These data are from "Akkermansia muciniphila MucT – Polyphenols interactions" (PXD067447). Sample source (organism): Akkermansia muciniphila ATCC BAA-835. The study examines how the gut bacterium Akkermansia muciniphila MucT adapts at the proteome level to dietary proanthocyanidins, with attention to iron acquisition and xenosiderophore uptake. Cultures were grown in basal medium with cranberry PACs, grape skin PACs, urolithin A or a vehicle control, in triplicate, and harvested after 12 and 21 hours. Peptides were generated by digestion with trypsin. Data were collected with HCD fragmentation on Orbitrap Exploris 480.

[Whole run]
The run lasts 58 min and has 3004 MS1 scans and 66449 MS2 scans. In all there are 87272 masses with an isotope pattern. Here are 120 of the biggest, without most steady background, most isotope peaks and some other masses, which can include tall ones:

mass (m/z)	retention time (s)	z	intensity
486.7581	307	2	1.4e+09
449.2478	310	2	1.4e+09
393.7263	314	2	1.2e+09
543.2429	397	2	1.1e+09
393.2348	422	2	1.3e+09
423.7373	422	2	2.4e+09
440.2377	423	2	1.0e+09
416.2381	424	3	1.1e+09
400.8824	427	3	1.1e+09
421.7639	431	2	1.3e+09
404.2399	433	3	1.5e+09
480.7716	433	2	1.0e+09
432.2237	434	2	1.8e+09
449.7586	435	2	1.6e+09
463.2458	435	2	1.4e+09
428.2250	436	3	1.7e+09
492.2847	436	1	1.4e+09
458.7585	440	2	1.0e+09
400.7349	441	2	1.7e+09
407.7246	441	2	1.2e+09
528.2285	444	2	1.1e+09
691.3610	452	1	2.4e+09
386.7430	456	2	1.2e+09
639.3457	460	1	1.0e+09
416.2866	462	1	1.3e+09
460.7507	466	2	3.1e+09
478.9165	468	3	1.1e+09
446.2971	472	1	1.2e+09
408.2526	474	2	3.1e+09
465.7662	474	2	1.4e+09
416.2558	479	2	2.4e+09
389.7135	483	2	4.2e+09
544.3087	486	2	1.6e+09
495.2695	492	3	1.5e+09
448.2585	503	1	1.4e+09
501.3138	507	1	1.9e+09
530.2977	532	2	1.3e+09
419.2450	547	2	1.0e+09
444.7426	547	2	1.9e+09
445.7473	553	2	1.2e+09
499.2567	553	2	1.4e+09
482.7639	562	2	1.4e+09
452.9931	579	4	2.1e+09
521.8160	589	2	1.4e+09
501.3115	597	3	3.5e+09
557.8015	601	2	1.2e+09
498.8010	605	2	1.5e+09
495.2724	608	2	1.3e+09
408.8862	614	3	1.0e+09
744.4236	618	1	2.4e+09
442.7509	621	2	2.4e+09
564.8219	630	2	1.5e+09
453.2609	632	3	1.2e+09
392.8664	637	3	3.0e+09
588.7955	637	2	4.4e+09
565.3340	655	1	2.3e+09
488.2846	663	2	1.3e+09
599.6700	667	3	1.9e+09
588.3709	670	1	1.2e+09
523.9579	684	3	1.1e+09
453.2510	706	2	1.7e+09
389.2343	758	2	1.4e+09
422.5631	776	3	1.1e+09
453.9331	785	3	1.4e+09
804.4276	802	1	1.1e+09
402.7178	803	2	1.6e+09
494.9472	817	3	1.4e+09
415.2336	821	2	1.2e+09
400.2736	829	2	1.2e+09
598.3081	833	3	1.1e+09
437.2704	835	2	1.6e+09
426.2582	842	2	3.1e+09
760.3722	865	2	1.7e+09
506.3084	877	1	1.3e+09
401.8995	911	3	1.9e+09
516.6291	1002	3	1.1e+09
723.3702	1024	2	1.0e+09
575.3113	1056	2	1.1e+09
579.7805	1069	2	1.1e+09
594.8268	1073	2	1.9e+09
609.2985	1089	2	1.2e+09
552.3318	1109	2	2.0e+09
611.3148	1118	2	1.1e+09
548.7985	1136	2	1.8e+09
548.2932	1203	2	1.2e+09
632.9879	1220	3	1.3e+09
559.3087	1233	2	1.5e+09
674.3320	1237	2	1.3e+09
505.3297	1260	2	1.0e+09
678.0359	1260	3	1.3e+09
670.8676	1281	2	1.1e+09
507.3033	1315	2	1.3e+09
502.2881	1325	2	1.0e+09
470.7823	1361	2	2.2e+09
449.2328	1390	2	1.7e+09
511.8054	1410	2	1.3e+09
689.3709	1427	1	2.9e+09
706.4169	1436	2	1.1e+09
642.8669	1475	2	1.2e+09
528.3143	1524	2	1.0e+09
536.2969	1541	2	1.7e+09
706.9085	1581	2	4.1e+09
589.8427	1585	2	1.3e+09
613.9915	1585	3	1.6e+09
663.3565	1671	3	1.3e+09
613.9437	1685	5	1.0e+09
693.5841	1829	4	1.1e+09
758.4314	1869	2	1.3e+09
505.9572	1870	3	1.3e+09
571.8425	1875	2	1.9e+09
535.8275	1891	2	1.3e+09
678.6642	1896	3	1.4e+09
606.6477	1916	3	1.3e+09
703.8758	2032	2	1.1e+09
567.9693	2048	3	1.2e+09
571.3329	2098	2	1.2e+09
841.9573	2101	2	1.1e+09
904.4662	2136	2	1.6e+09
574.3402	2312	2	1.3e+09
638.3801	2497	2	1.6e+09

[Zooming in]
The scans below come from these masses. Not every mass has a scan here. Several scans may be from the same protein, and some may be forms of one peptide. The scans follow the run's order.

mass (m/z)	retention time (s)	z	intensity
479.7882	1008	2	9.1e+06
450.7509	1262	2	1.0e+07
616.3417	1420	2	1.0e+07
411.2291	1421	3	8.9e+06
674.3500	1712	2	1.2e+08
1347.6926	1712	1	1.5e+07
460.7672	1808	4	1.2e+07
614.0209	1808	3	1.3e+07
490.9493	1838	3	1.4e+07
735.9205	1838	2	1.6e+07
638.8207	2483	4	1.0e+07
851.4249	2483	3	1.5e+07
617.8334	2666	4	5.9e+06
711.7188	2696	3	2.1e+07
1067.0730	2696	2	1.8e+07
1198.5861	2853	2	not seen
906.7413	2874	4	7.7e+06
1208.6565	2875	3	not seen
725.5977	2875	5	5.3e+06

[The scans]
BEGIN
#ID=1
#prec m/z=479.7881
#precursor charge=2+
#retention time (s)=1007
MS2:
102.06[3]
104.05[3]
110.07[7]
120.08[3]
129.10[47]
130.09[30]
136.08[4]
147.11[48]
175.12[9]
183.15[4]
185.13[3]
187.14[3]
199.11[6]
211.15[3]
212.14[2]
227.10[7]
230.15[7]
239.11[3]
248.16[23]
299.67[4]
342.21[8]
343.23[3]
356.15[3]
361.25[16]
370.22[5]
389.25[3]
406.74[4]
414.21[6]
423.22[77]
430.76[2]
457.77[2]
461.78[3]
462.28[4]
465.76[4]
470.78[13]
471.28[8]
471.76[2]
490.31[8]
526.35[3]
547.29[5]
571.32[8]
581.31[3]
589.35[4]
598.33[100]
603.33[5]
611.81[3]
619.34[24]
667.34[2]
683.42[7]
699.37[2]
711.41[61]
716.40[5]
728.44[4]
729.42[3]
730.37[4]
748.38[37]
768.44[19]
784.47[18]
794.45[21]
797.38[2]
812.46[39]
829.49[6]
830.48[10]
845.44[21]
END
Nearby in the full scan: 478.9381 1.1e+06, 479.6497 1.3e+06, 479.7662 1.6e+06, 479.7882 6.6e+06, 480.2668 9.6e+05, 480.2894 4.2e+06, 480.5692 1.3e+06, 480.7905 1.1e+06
Fragment annotation: {"147.11": "y1 +K", "248.16": "y2 +T", "361.25": "y3 +L", "370.22": "b4", "598.33": "b6 +LD", "299.67": "b6 2+", "711.41": "b7 +L", "812.46": "b8 +T", "406.74": "b8 2+", "129.10": "y1-H2O", "130.09": "y1-NH3", "230.15": "y2-H2O", "343.23": "y3-H2O", "794.45": "b8-H2O", "683.42": "a7", "784.47": "a8", "470.78": "parent-H2O 2+", "471.28": "parent-NH3 2+"}
Candidates, best first:
* GGVRLDLTK (secure, 99%)

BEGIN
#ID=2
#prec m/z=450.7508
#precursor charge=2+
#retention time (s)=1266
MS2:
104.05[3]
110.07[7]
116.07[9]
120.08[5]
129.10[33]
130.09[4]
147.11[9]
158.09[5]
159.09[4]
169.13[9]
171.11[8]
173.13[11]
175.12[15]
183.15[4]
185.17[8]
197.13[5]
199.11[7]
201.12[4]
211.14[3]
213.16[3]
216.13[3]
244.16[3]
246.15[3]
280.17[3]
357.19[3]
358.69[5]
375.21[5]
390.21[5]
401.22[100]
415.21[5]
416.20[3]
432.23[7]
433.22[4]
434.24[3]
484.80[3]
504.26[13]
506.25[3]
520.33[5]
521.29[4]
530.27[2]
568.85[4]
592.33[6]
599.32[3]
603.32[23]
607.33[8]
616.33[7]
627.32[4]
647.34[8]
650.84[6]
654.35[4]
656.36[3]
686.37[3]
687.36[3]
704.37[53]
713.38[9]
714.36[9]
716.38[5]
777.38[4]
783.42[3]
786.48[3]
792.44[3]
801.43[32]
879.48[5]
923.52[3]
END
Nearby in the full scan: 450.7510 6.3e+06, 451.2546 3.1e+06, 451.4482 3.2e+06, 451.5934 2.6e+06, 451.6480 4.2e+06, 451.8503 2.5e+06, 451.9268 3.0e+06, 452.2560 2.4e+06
Fragment annotation: {"147.11": "y1 +K", "390.21": "y3 +GW", "504.26": "y4 +N", "603.32": "y5 +V", "704.37": "y6 +T", "801.43": "y7 +P", "401.22": "y7 2+", "197.13": "b2 +VP", "129.10": "y1-H2O", "130.09": "y1-NH3", "686.37": "y6-H2O", "783.42": "y7-H2O", "280.17": "b3-H2O", "169.13": "a2", "171.11": "internal PT-CO", "173.13": "internal TV-CO", "199.11": "internal PT", "201.12": "internal TV", "159.09": "imm W"}
Candidates, best first:
* VPTVNGWK (secure, 99%)

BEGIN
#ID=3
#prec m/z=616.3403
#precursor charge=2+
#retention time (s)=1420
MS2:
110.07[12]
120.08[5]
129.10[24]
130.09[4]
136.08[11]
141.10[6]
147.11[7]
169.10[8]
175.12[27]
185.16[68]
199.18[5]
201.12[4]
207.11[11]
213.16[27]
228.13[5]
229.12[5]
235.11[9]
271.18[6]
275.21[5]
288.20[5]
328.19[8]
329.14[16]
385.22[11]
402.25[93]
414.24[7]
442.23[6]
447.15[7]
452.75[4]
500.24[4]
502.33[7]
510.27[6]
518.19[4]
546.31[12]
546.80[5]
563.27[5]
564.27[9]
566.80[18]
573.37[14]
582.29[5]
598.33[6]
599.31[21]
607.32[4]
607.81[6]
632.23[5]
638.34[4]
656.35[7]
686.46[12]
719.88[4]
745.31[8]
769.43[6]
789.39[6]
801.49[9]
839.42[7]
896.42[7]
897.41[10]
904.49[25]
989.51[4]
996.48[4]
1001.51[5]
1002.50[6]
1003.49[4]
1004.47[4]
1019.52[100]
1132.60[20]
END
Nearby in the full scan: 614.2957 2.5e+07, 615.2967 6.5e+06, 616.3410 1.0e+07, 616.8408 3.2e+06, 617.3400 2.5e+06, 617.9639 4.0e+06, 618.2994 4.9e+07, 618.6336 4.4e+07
Fragment annotation: {"147.11": "y1 +K", "275.21": "y2 +K", "502.33": "y4 +NL", "573.37": "y5 +A", "686.46": "y6 +I", "801.49": "y7 +D", "904.49": "y8 +C", "452.75": "y8 2+", "1019.52": "y9 +D", "510.27": "y9 2+", "1132.60": "y10 +L", "566.80": "y10 2+", "213.16": "b2 +VL", "328.19": "b3 +D", "129.10": "y1-H2O", "130.09": "y1-NH3", "1001.51": "y9-H2O", "1002.50": "y9-NH3", "185.16": "a2", "201.12": "internal LD-CO", "228.13": "internal NL", "229.12": "internal LD", "447.15": "internal LDCD"}
Candidates, best first:
* VLDCDIANLKK (secure, 99%)

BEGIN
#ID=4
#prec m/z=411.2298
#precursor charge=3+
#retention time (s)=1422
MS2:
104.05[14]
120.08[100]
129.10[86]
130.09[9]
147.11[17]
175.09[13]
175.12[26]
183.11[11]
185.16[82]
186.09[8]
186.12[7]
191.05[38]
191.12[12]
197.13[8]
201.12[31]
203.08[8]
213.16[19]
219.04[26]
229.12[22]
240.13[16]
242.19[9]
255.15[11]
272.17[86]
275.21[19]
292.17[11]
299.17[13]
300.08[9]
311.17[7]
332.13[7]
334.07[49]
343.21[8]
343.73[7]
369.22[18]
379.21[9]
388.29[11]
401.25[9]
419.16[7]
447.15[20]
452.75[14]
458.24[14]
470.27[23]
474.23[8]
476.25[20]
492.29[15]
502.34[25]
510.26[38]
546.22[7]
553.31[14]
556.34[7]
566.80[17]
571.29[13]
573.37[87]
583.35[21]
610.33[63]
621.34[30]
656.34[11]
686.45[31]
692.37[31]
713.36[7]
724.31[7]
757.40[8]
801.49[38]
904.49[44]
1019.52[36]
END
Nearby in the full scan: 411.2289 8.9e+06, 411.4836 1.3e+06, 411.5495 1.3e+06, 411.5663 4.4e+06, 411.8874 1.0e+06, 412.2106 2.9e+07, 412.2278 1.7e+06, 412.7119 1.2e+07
Same neutral mass as scan 3, in a different charge state and at about the same time. Shared peaks include scan 3's y5, y6, y7, y8, y8 2+, y9, y9 2+ and y10 2+.
Fragment annotation: {"147.11": "y1 +K", "275.21": "y2 +K", "388.29": "y3 +L", "502.34": "y4 +N", "573.37": "y5 +A", "686.45": "y6 +I", "343.73": "y6 2+", "801.49": "y7 +D", "401.25": "y7 2+", "904.49": "y8 +C", "452.75": "y8 2+", "1019.52": "y9 +D", "510.26": "y9 2+", "566.80": "y10 2+ +L", "213.16": "b2 +VL", "546.22": "b5 +DCD", "129.10": "y1-H2O", "130.09": "y1-NH3", "556.34": "y5-NH3", "185.16": "a2", "299.17": "internal IAN", "334.07": "internal DCD", "447.15": "internal LDCD"}
Candidates, best first:
* VLDCDIANLKK (secure, 99%)
Likely co-fragmented peptide: MAELGFR, charge 2, m/z 412.21; its peaks: y1 175.12, b2 203.08, b3 332.13, y3 379.21, y4 492.29, y5 621.34, y6 692.37

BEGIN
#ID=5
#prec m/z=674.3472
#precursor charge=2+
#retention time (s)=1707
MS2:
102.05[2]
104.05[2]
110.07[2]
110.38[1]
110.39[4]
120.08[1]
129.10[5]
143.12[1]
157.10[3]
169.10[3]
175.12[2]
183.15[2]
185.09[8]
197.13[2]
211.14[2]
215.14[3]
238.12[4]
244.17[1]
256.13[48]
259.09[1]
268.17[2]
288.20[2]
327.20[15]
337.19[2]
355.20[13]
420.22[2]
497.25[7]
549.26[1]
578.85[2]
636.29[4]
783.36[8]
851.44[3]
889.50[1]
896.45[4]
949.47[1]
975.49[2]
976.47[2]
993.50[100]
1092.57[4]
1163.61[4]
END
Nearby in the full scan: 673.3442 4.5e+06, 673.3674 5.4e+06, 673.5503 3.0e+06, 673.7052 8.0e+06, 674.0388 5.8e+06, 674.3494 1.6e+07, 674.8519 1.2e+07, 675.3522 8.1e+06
Fragment annotation: {"175.12": "y1 +R", "420.22": "y4 +STG", "549.26": "y5 +E", "636.29": "y6 +S", "783.36": "y7 +F", "896.45": "y8 +L", "993.50": "y9 +P", "497.25": "y9 2+", "1092.57": "y10 +V", "1163.61": "y11 +A", "185.09": "b2 +SP", "256.13": "b3 +A", "355.20": "b4 +V", "975.49": "y9-H2O", "976.47": "y9-NH3", "238.12": "b3-H2O", "337.19": "b4-H2O", "157.10": "a2", "327.20": "a4", "169.10": "internal PA", "183.15": "internal PL-CO", "197.13": "internal VP", "211.14": "internal PL", "268.17": "internal PAV", "102.05": "imm E", "120.08": "imm F"}
Candidates, best first:
* SPAVPLFSESTGR (secure, 99%)

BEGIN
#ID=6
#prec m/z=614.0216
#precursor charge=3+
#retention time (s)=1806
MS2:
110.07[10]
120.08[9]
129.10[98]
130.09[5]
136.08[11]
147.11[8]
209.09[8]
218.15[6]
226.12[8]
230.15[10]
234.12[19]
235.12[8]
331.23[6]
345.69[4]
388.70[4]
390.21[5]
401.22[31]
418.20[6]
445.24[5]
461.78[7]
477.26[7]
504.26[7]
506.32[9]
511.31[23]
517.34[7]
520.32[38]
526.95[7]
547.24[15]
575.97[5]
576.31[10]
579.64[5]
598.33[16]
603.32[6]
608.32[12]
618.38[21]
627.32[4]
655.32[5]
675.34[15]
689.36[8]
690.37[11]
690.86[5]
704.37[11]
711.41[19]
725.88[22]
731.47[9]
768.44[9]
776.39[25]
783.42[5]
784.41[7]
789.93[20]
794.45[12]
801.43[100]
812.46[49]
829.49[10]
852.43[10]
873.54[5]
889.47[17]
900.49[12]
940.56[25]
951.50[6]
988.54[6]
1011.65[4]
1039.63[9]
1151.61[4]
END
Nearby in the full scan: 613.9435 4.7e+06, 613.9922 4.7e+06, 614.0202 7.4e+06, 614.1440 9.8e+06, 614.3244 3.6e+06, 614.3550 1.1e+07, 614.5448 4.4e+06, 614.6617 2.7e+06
Relative to scan 1, the neutral mass is about 881.48 Da heavier. Recurring here: scan 1's b6, b7, b8 and y1.
Fragment annotation: {"147.11": "y1 +K", "390.21": "y3 +GW", "504.26": "y4 +N", "603.32": "y5 +V", "704.37": "y6 +T", "801.43": "y7 +P", "401.22": "y7 2+", "900.49": "y8 +V", "598.33": "b6", "711.41": "b7 +L", "812.46": "b8 +T", "940.56": "b9 +K", "1039.63": "b10 +V", "520.32": "b10 2+", "129.10": "y1-H2O", "130.09": "y1-NH3", "783.42": "y7-H2O", "794.45": "b8-H2O", "461.78": "b9-H2O 2+", "511.31": "b10-H2O 2+", "230.15": "internal TK", "655.32": "internal PTVNGW"}
Candidates, best first:
* GGVRLDLTKVPTVNGWK (secure, 99%)
Likely co-fragmented peptide: NFKAEVYVLTKEEGGR, charge 3, m/z 613.99; its peaks: y4 418.20, y6 675.34, b6 689.36, y7 776.39, b7 852.43, y8 889.47, b8 951.50, y9 988.54, y10 1151.61

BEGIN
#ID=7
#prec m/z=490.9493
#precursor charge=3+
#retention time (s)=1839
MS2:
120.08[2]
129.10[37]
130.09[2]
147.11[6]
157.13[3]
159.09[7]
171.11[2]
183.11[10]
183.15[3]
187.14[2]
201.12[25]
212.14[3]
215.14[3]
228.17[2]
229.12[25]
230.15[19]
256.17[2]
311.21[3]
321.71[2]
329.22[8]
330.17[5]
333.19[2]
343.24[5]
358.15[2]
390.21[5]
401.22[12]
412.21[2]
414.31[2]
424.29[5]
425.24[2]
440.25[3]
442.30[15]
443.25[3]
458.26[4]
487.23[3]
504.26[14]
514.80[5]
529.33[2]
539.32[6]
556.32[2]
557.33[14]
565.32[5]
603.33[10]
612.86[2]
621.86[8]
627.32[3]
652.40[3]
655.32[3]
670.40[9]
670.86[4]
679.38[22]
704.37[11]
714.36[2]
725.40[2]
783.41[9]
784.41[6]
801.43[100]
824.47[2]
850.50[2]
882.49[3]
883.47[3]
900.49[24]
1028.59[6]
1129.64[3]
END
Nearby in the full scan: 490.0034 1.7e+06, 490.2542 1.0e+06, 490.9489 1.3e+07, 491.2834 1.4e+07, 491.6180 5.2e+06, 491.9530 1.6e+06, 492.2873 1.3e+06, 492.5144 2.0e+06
Against scan 6, the neutral mass is about 369.22 Da lighter. The peaks in common include that scan's y1, y3, y4, y5, y6, y7, y7 2+ and y8. Shifted by that mass: scan 6's b6 to 229.12 (b2 here), b8 to 443.25 (b4 here).
Fragment annotation: {"147.11": "y1 +K", "333.19": "y2 +W", "390.21": "y3 +G", "504.26": "y4 +N", "603.33": "y5 +V", "704.37": "y6 +T", "801.43": "y7 +P", "401.22": "y7 2+", "900.49": "y8 +V", "1028.59": "y9 +K", "514.80": "y9 2+", "1129.64": "y10 +T", "565.32": "y10 2+", "621.86": "y11 2+ +L", "679.38": "y12 2+ +D", "229.12": "b2 +LD", "443.25": "b4 +LT", "129.10": "y1-H2O", "130.09": "y1-NH3", "487.23": "y4-NH3", "783.41": "y7-H2O", "784.41": "y7-NH3", "882.49": "y8-H2O", "883.47": "y8-NH3", "556.32": "y10-H2O 2+", "612.86": "y11-H2O 2+", "670.86": "y12-NH3 2+", "425.24": "b4-H2O", "652.40": "b6-H2O", "850.50": "b8-H2O", "201.12": "a2", "187.14": "internal LT-CO", "212.14": "internal TK-H2O", "215.14": "internal LT", "228.17": "internal KV", "230.15": "internal TK", "311.21": "internal TKV-H2O", "329.22": "internal TKV", "330.17": "internal DLT", "343.24": "internal LTK", "358.15": "internal NGW", "442.30": "internal LTKV", "458.26": "internal DLTK", "655.32": "internal PTVNGW", "159.09": "imm W"}
Candidates, best first:
* LDLTKVPTVNGWK (secure, 99%)

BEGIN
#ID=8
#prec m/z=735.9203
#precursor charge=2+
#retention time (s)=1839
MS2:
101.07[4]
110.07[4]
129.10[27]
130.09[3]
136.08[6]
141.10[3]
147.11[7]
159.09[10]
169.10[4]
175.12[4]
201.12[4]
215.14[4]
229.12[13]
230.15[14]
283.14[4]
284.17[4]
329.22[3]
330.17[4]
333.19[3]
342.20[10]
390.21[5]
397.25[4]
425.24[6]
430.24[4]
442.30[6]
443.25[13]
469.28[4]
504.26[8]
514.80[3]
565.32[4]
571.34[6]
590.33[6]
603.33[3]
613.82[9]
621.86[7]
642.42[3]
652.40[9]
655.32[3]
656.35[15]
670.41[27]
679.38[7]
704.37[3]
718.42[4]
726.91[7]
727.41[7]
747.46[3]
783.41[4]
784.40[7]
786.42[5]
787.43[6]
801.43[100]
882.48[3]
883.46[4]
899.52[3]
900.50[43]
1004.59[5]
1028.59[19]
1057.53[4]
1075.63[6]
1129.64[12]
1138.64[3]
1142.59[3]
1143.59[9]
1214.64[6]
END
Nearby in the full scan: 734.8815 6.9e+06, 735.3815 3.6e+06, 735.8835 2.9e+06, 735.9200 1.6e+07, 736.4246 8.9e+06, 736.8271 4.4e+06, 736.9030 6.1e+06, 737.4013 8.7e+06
Same neutral mass as scan 7, in a different charge state and at about the same time. Recurring here: scan 7's y7, y8, y9, y9 2+, y10, y10 2+, y11 2+ and y12 2+.
Fragment annotation: {"147.11": "y1 +K", "333.19": "y2 +W", "390.21": "y3 +G", "504.26": "y4 +N", "603.33": "y5 +V", "704.37": "y6 +T", "801.43": "y7 +P", "900.50": "y8 +V", "1028.59": "y9 +K", "514.80": "y9 2+", "1129.64": "y10 +T", "565.32": "y10 2+", "621.86": "y11 2+ +L", "679.38": "y12 2+ +D", "229.12": "b2 +LD", "342.20": "b3 +L", "443.25": "b4 +T", "571.34": "b5 +K", "670.41": "b6 +V", "1138.64": "b11", "129.10": "y1-H2O", "130.09": "y1-NH3", "783.41": "y7-H2O", "784.40": "y7-NH3", "882.48": "y8-H2O", "883.46": "y8-NH3", "425.24": "b4-H2O", "652.40": "b6-H2O", "201.12": "a2", "642.42": "a6", "726.91": "parent-H2O 2+", "727.41": "parent-NH3 2+", "215.14": "internal LT", "230.15": "internal TK", "329.22": "internal TKV", "330.17": "internal DLT", "442.30": "internal LTKV", "655.32": "internal PTVNGW", "159.09": "imm W"}
Candidates, best first:
* LDLTKVPTVNGWK (secure, 99%)
Likely co-fragmented peptide: SAPAGGELGWISPAR, charge 2, m/z 734.88; its peaks: y1 175.12, y4 430.24, y7 786.42, y8 899.52, y11 1142.59

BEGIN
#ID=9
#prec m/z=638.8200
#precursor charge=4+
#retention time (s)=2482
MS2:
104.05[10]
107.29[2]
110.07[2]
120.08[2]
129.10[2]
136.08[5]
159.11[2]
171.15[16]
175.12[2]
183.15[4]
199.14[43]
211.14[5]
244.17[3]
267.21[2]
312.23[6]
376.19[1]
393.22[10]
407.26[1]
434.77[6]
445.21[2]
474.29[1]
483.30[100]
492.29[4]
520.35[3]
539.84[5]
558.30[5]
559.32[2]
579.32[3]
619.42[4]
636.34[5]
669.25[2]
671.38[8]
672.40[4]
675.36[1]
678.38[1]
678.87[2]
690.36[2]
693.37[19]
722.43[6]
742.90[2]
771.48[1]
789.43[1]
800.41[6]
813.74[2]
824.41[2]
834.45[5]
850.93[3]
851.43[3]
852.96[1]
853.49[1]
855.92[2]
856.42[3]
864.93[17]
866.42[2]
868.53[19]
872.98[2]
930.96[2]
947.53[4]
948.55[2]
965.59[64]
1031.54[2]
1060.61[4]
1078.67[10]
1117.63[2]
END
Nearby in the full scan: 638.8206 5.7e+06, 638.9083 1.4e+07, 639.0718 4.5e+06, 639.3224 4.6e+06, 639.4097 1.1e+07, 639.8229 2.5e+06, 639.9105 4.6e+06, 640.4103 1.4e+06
Fragment annotation: {"175.12": "y1 +R", "393.22": "y3 +FA", "492.29": "y4 +V", "579.32": "y5 +S", "636.34": "y6 +G", "693.37": "y7 +G", "824.41": "y8 +M", "445.21": "b4", "558.30": "b5 +L", "671.38": "b6 +L", "834.45": "b7 +Y", "947.53": "b8 +L", "1060.61": "b9 +I", "1117.63": "b10 +G", "559.32": "b10 2+", "678.38": "b12 2+ +HT", "742.90": "b13 2+ +E", "800.41": "b14 2+ +D", "864.93": "b15 2+ +E", "675.36": "y7-H2O", "855.92": "b15-H2O 2+", "856.42": "b15-NH3 2+", "104.05": "imm M", "110.07": "imm H", "120.08": "imm F", "136.08": "imm Y", "678.87": "b12 2+ isotope"}
Candidates, best first:
* RSNSLLYLIGHTEDEMGGSVFAR (secure, 99%)
Likely co-fragmented peptide: VVIPPVLIVCPK, charge 2, m/z 638.91; its peaks: b2 199.14, y2 244.17, b3 312.23, y7 771.48, y8 868.53, y9 965.59, y10 1078.67

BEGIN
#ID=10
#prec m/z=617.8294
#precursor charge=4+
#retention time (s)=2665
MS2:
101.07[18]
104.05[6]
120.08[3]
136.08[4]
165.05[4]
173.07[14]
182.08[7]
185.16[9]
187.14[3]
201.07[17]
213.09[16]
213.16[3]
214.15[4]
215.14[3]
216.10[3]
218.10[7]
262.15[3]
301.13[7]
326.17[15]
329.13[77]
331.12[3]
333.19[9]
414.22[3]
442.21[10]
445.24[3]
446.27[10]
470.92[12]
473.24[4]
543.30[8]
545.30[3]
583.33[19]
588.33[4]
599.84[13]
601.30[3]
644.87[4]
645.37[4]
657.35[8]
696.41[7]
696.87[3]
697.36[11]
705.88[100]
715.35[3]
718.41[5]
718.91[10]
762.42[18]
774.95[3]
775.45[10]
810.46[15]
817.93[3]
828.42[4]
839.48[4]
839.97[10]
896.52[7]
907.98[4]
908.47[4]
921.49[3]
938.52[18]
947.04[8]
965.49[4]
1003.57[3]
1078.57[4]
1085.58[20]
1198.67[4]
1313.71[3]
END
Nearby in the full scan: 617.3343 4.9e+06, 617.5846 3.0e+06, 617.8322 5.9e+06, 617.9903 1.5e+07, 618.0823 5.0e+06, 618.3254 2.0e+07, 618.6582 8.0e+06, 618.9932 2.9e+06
Fragment annotation: {"182.08": "y1 +Y", "213.16": "b2 +VL", "1085.58": "b10", "543.30": "b10 2+", "185.16": "a2", "136.08": "imm Y"}
Candidates, best first:
* VLDCDIANLKKLWKDGLTPYY (uncertain, 60%)

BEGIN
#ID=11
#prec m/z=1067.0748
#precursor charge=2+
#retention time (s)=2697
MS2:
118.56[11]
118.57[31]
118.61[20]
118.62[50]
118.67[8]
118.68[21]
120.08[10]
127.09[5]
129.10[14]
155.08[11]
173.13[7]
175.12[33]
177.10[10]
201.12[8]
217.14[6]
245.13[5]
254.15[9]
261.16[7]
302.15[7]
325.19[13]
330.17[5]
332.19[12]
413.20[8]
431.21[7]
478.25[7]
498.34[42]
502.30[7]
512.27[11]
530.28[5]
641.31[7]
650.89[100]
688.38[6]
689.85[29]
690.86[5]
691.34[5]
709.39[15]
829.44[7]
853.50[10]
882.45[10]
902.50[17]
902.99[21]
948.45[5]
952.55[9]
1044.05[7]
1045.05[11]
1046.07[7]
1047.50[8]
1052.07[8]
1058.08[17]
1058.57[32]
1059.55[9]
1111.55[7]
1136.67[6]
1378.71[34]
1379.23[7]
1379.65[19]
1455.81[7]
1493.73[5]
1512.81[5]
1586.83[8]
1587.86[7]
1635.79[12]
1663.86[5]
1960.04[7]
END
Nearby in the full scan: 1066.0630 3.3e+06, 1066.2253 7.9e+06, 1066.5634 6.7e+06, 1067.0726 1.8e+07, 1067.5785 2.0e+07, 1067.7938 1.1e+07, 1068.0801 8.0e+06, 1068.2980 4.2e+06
Fragment annotation: {"175.12": "y1 +R", "498.34": "y4 +PII", "650.89": "y11 2+", "902.50": "y16 2+", "201.12": "b2 +SL", "330.17": "b3 +E", "431.21": "b4 +T", "530.28": "b5 +V", "1635.79": "b15", "853.50": "y7-NH3", "952.55": "y8-NH3", "1136.67": "y10-NH3", "1455.81": "y13-NH3", "1586.83": "y14-NH3", "413.20": "b4-H2O", "512.27": "b5-H2O", "173.13": "a2", "1058.08": "parent-H2O 2+", "1058.57": "parent-NH3 2+", "120.08": "imm F", "902.99": "y16 2+ isotope"}
Candidates, best first:
* SLETVMGDFAIVSREPIIR (probable, 90%)

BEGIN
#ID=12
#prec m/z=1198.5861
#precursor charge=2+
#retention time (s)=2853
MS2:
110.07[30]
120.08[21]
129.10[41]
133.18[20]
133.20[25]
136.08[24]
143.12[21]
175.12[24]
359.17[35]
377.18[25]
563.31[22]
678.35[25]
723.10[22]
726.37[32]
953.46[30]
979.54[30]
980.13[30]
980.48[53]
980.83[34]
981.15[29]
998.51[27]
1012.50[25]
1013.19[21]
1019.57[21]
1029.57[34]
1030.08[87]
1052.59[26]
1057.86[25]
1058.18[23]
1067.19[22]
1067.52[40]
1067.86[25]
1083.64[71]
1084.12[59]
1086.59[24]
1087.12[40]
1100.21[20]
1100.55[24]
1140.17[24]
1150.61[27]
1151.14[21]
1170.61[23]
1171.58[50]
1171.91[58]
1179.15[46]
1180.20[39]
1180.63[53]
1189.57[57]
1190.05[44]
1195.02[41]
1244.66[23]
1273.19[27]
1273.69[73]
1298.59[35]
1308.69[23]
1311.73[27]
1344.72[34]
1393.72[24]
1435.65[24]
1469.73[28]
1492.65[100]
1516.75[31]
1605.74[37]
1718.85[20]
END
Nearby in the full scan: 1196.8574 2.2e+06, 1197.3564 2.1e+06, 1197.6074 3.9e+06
Fragment annotation: {"175.12": "y1 +R", "953.46": "y9", "1298.59": "y12 +TED", "1435.65": "y13 +H", "1492.65": "y14 +G", "1605.74": "y15 +I", "1718.85": "y16 +L", "678.35": "b6", "1189.57": "parent-H2O 2+", "1190.05": "parent-NH3 2+", "110.07": "imm H", "120.08": "imm F", "136.08": "imm Y"}
Candidates, best first:
* SNSLLYLIGHTEDEMGGSVFAR (probable, 90%)

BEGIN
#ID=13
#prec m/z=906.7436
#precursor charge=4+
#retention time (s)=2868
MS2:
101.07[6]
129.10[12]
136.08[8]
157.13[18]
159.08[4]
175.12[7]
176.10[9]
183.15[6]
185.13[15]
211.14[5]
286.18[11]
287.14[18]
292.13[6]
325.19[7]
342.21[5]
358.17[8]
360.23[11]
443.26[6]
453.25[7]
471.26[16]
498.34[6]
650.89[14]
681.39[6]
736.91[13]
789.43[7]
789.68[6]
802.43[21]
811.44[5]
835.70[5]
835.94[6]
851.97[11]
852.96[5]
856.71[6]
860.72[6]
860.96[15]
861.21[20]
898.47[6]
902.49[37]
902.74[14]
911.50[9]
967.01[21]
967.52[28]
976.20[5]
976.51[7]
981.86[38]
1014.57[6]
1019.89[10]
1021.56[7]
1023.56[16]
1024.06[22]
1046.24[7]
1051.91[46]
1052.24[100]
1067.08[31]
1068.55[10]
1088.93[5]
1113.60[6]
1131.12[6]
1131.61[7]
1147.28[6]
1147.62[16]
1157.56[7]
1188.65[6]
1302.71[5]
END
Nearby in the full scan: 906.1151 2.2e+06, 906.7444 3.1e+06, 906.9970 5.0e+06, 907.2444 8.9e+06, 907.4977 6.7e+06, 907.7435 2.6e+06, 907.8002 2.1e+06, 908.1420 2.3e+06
Compared with scan 11, the neutral mass is about 1490.81 Da heavier. Shared peaks include that scan's y1, y4, y11 2+ and y16 2+.
Fragment annotation: {"175.12": "y1 +R", "498.34": "y4 +PII", "650.89": "y11 2+", "736.91": "y13 2+ +GD", "802.43": "y14 2+ +M", "851.97": "y15 2+ +V", "902.49": "y16 2+ +T", "967.01": "y17 2+ +E", "1023.56": "y18 2+ +L", "1067.08": "y19 2+ +S", "1131.12": "y20 2+ +K", "981.86": "y26 3+", "1051.91": "y28 3+ +PL", "1113.60": "y30 3+ +GQ", "1147.28": "y31 3+ +T", "185.13": "b2 +AL", "286.18": "b3 +T", "471.26": "b5 +GQ", "681.39": "b7 +PL", "1021.56": "b10 +PDK", "325.19": "b4-H2O", "453.25": "b5-H2O", "157.13": "a2", "443.26": "a5", "159.08": "internal TG", "183.15": "internal PL-CO", "211.14": "internal PL", "287.14": "internal TGQ", "101.07": "imm Q", "967.52": "y17 2+ isotope", "1052.24": "y28 3+ isotope", "1147.62": "y31 3+ isotope"}
Candidates, best first:
* ALTGQPLPDKDLNKSLETVMGDFAIVSREPIIR (secure, 99%)

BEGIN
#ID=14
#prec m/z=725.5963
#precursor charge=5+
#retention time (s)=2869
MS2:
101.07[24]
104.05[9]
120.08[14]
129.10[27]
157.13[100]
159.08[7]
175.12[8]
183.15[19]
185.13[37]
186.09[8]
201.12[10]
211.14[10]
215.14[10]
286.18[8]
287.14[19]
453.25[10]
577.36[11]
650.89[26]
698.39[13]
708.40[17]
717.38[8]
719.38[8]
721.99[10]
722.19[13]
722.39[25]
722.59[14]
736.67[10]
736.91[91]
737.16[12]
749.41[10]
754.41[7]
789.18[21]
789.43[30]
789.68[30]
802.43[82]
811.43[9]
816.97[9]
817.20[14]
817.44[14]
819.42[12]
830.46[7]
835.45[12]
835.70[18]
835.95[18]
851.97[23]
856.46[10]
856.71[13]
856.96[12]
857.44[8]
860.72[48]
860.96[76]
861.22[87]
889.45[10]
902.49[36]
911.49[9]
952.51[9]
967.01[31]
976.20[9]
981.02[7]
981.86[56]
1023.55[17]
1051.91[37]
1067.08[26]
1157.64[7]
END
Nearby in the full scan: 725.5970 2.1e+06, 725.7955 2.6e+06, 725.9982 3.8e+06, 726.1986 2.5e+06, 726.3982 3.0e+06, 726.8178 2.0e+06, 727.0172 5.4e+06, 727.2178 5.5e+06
Same neutral mass as scan 13, in a different charge state and at about the same time. The peaks in common include scan 13's y14 2+, y15 2+, y16 2+, y17 2+, y18 2+, y19 2+, y26 3+ and y28 3+.
Fragment annotation: {"175.12": "y1 +R", "577.36": "y10 2+", "650.89": "y11 2+ +F", "708.40": "y12 2+ +D", "736.91": "y13 2+ +G", "802.43": "y14 2+ +M", "851.97": "y15 2+ +V", "902.49": "y16 2+ +T", "967.01": "y17 2+ +E", "1023.55": "y18 2+ +L", "1067.08": "y19 2+ +S", "754.41": "y20 3+ +K", "981.86": "y26 3+", "1051.91": "y28 3+ +PL", "185.13": "b2 +AL", "286.18": "b3 +T", "453.25": "b5-H2O", "952.51": "b18-H2O 2+", "157.13": "a2", "721.99": "parent-H2O 5+", "722.19": "parent-NH3 5+", "159.08": "internal TG", "183.15": "internal PL-CO", "186.09": "internal GQ", "201.12": "internal SL", "211.14": "internal PL", "215.14": "internal LT", "287.14": "internal TGQ", "101.07": "imm Q", "104.05": "imm M", "120.08": "imm F", "722.39": "parent-NH3 5+ isotope", "722.59": "parent-NH3 5+ 2nd isotope"}
Candidates, best first:
* ALTGQPLPDKDLNKSLETVMGDFAIVSREPIIR (secure, 99%)

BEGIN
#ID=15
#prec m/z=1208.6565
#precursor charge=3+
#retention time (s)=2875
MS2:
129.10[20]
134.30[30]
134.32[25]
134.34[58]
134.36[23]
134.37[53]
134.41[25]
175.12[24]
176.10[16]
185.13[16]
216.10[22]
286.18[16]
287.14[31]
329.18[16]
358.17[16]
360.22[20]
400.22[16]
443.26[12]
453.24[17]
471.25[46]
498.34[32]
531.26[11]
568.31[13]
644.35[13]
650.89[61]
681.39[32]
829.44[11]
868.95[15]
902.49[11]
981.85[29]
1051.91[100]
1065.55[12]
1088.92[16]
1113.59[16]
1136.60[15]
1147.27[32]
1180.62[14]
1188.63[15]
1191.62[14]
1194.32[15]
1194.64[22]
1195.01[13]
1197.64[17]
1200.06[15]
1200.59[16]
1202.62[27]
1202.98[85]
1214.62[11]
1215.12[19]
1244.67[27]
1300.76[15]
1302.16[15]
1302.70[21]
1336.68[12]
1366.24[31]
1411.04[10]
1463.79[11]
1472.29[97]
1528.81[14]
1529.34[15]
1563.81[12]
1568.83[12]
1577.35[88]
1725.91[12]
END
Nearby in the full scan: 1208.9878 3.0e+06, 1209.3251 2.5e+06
Same neutral mass as scan 13, in a different charge state and at about the same time. Shared peaks include scan 13's b3, b5, b7, y1, y4, y11 2+, y16 2+ and y31 3+.
Fragment annotation: {"175.12": "y1 +R", "498.34": "y4 +PII", "1300.76": "y11", "650.89": "y11 2+", "902.49": "y16 2+", "1244.67": "y22 2+", "1366.24": "y24 2+ +KD", "1472.29": "y26 2+ +PD", "1528.81": "y27 2+ +L", "1577.35": "y28 2+ +P", "1147.27": "y31 3+ +TGQ", "185.13": "b2 +AL", "286.18": "b3 +T", "471.25": "b5 +GQ", "568.31": "b6 +P", "681.39": "b7 +L", "1136.60": "b11", "1563.81": "b29 2+", "1463.79": "y26-NH3 2+", "1568.83": "y28-NH3 2+", "453.24": "b5-H2O", "443.26": "a5", "1202.98": "parent-NH3 3+", "287.14": "internal TGQ", "400.22": "internal LTGQ"}
Candidates, best first:
* ALTGQPLPDKDLNKSLETVMGDFAIVSREPIIR (probable, 90%)

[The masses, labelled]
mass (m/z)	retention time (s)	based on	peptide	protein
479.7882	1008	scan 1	GGVRLDLTK	purL
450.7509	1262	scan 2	VPTVNGWK	purL
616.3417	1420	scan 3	VLDCDIANLKK	purL
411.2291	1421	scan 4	VLDCDIANLKK	purL
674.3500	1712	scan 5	SPAVPLFSESTGR	purL
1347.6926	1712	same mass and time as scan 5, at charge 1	SPAVPLFSESTGR	purL
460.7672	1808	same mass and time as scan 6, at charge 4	GGVRLDLTKVPTVNGWK	purL
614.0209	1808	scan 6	GGVRLDLTKVPTVNGWK	purL
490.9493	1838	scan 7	LDLTKVPTVNGWK	purL
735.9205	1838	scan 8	LDLTKVPTVNGWK	purL
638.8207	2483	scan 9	RSNSLLYLIGHTEDEMGGSVFAR	purL
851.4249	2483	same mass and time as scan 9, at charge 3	RSNSLLYLIGHTEDEMGGSVFAR	purL
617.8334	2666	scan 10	VLDCDIANLKKLWKDGLTPYY (uncertain)	purL, if the peptide is right
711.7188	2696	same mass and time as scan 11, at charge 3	SLETVMGDFAIVSREPIIR	purL
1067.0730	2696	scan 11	SLETVMGDFAIVSREPIIR	purL
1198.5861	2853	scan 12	SNSLLYLIGHTEDEMGGSVFAR	purL
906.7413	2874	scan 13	ALTGQPLPDKDLNKSLETVMGDFAIVSREPIIR	purL
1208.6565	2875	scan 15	ALTGQPLPDKDLNKSLETVMGDFAIVSREPIIR	purL
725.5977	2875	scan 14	ALTGQPLPDKDLNKSLETVMGDFAIVSREPIIR	purL

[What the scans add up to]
- Scans 1, 2, 3, 4, 5, 6, 7, 8, 9, 11, 12, 13, 14 and 15: 10 peptides of Phosphoribosylformylglycinamidine synthase subunit PurL (purL, B2UP02). These scans cover residues 435-467, 628-650, 707-736 and 780-790 of its 800 residues. Scan 10 may belong here too.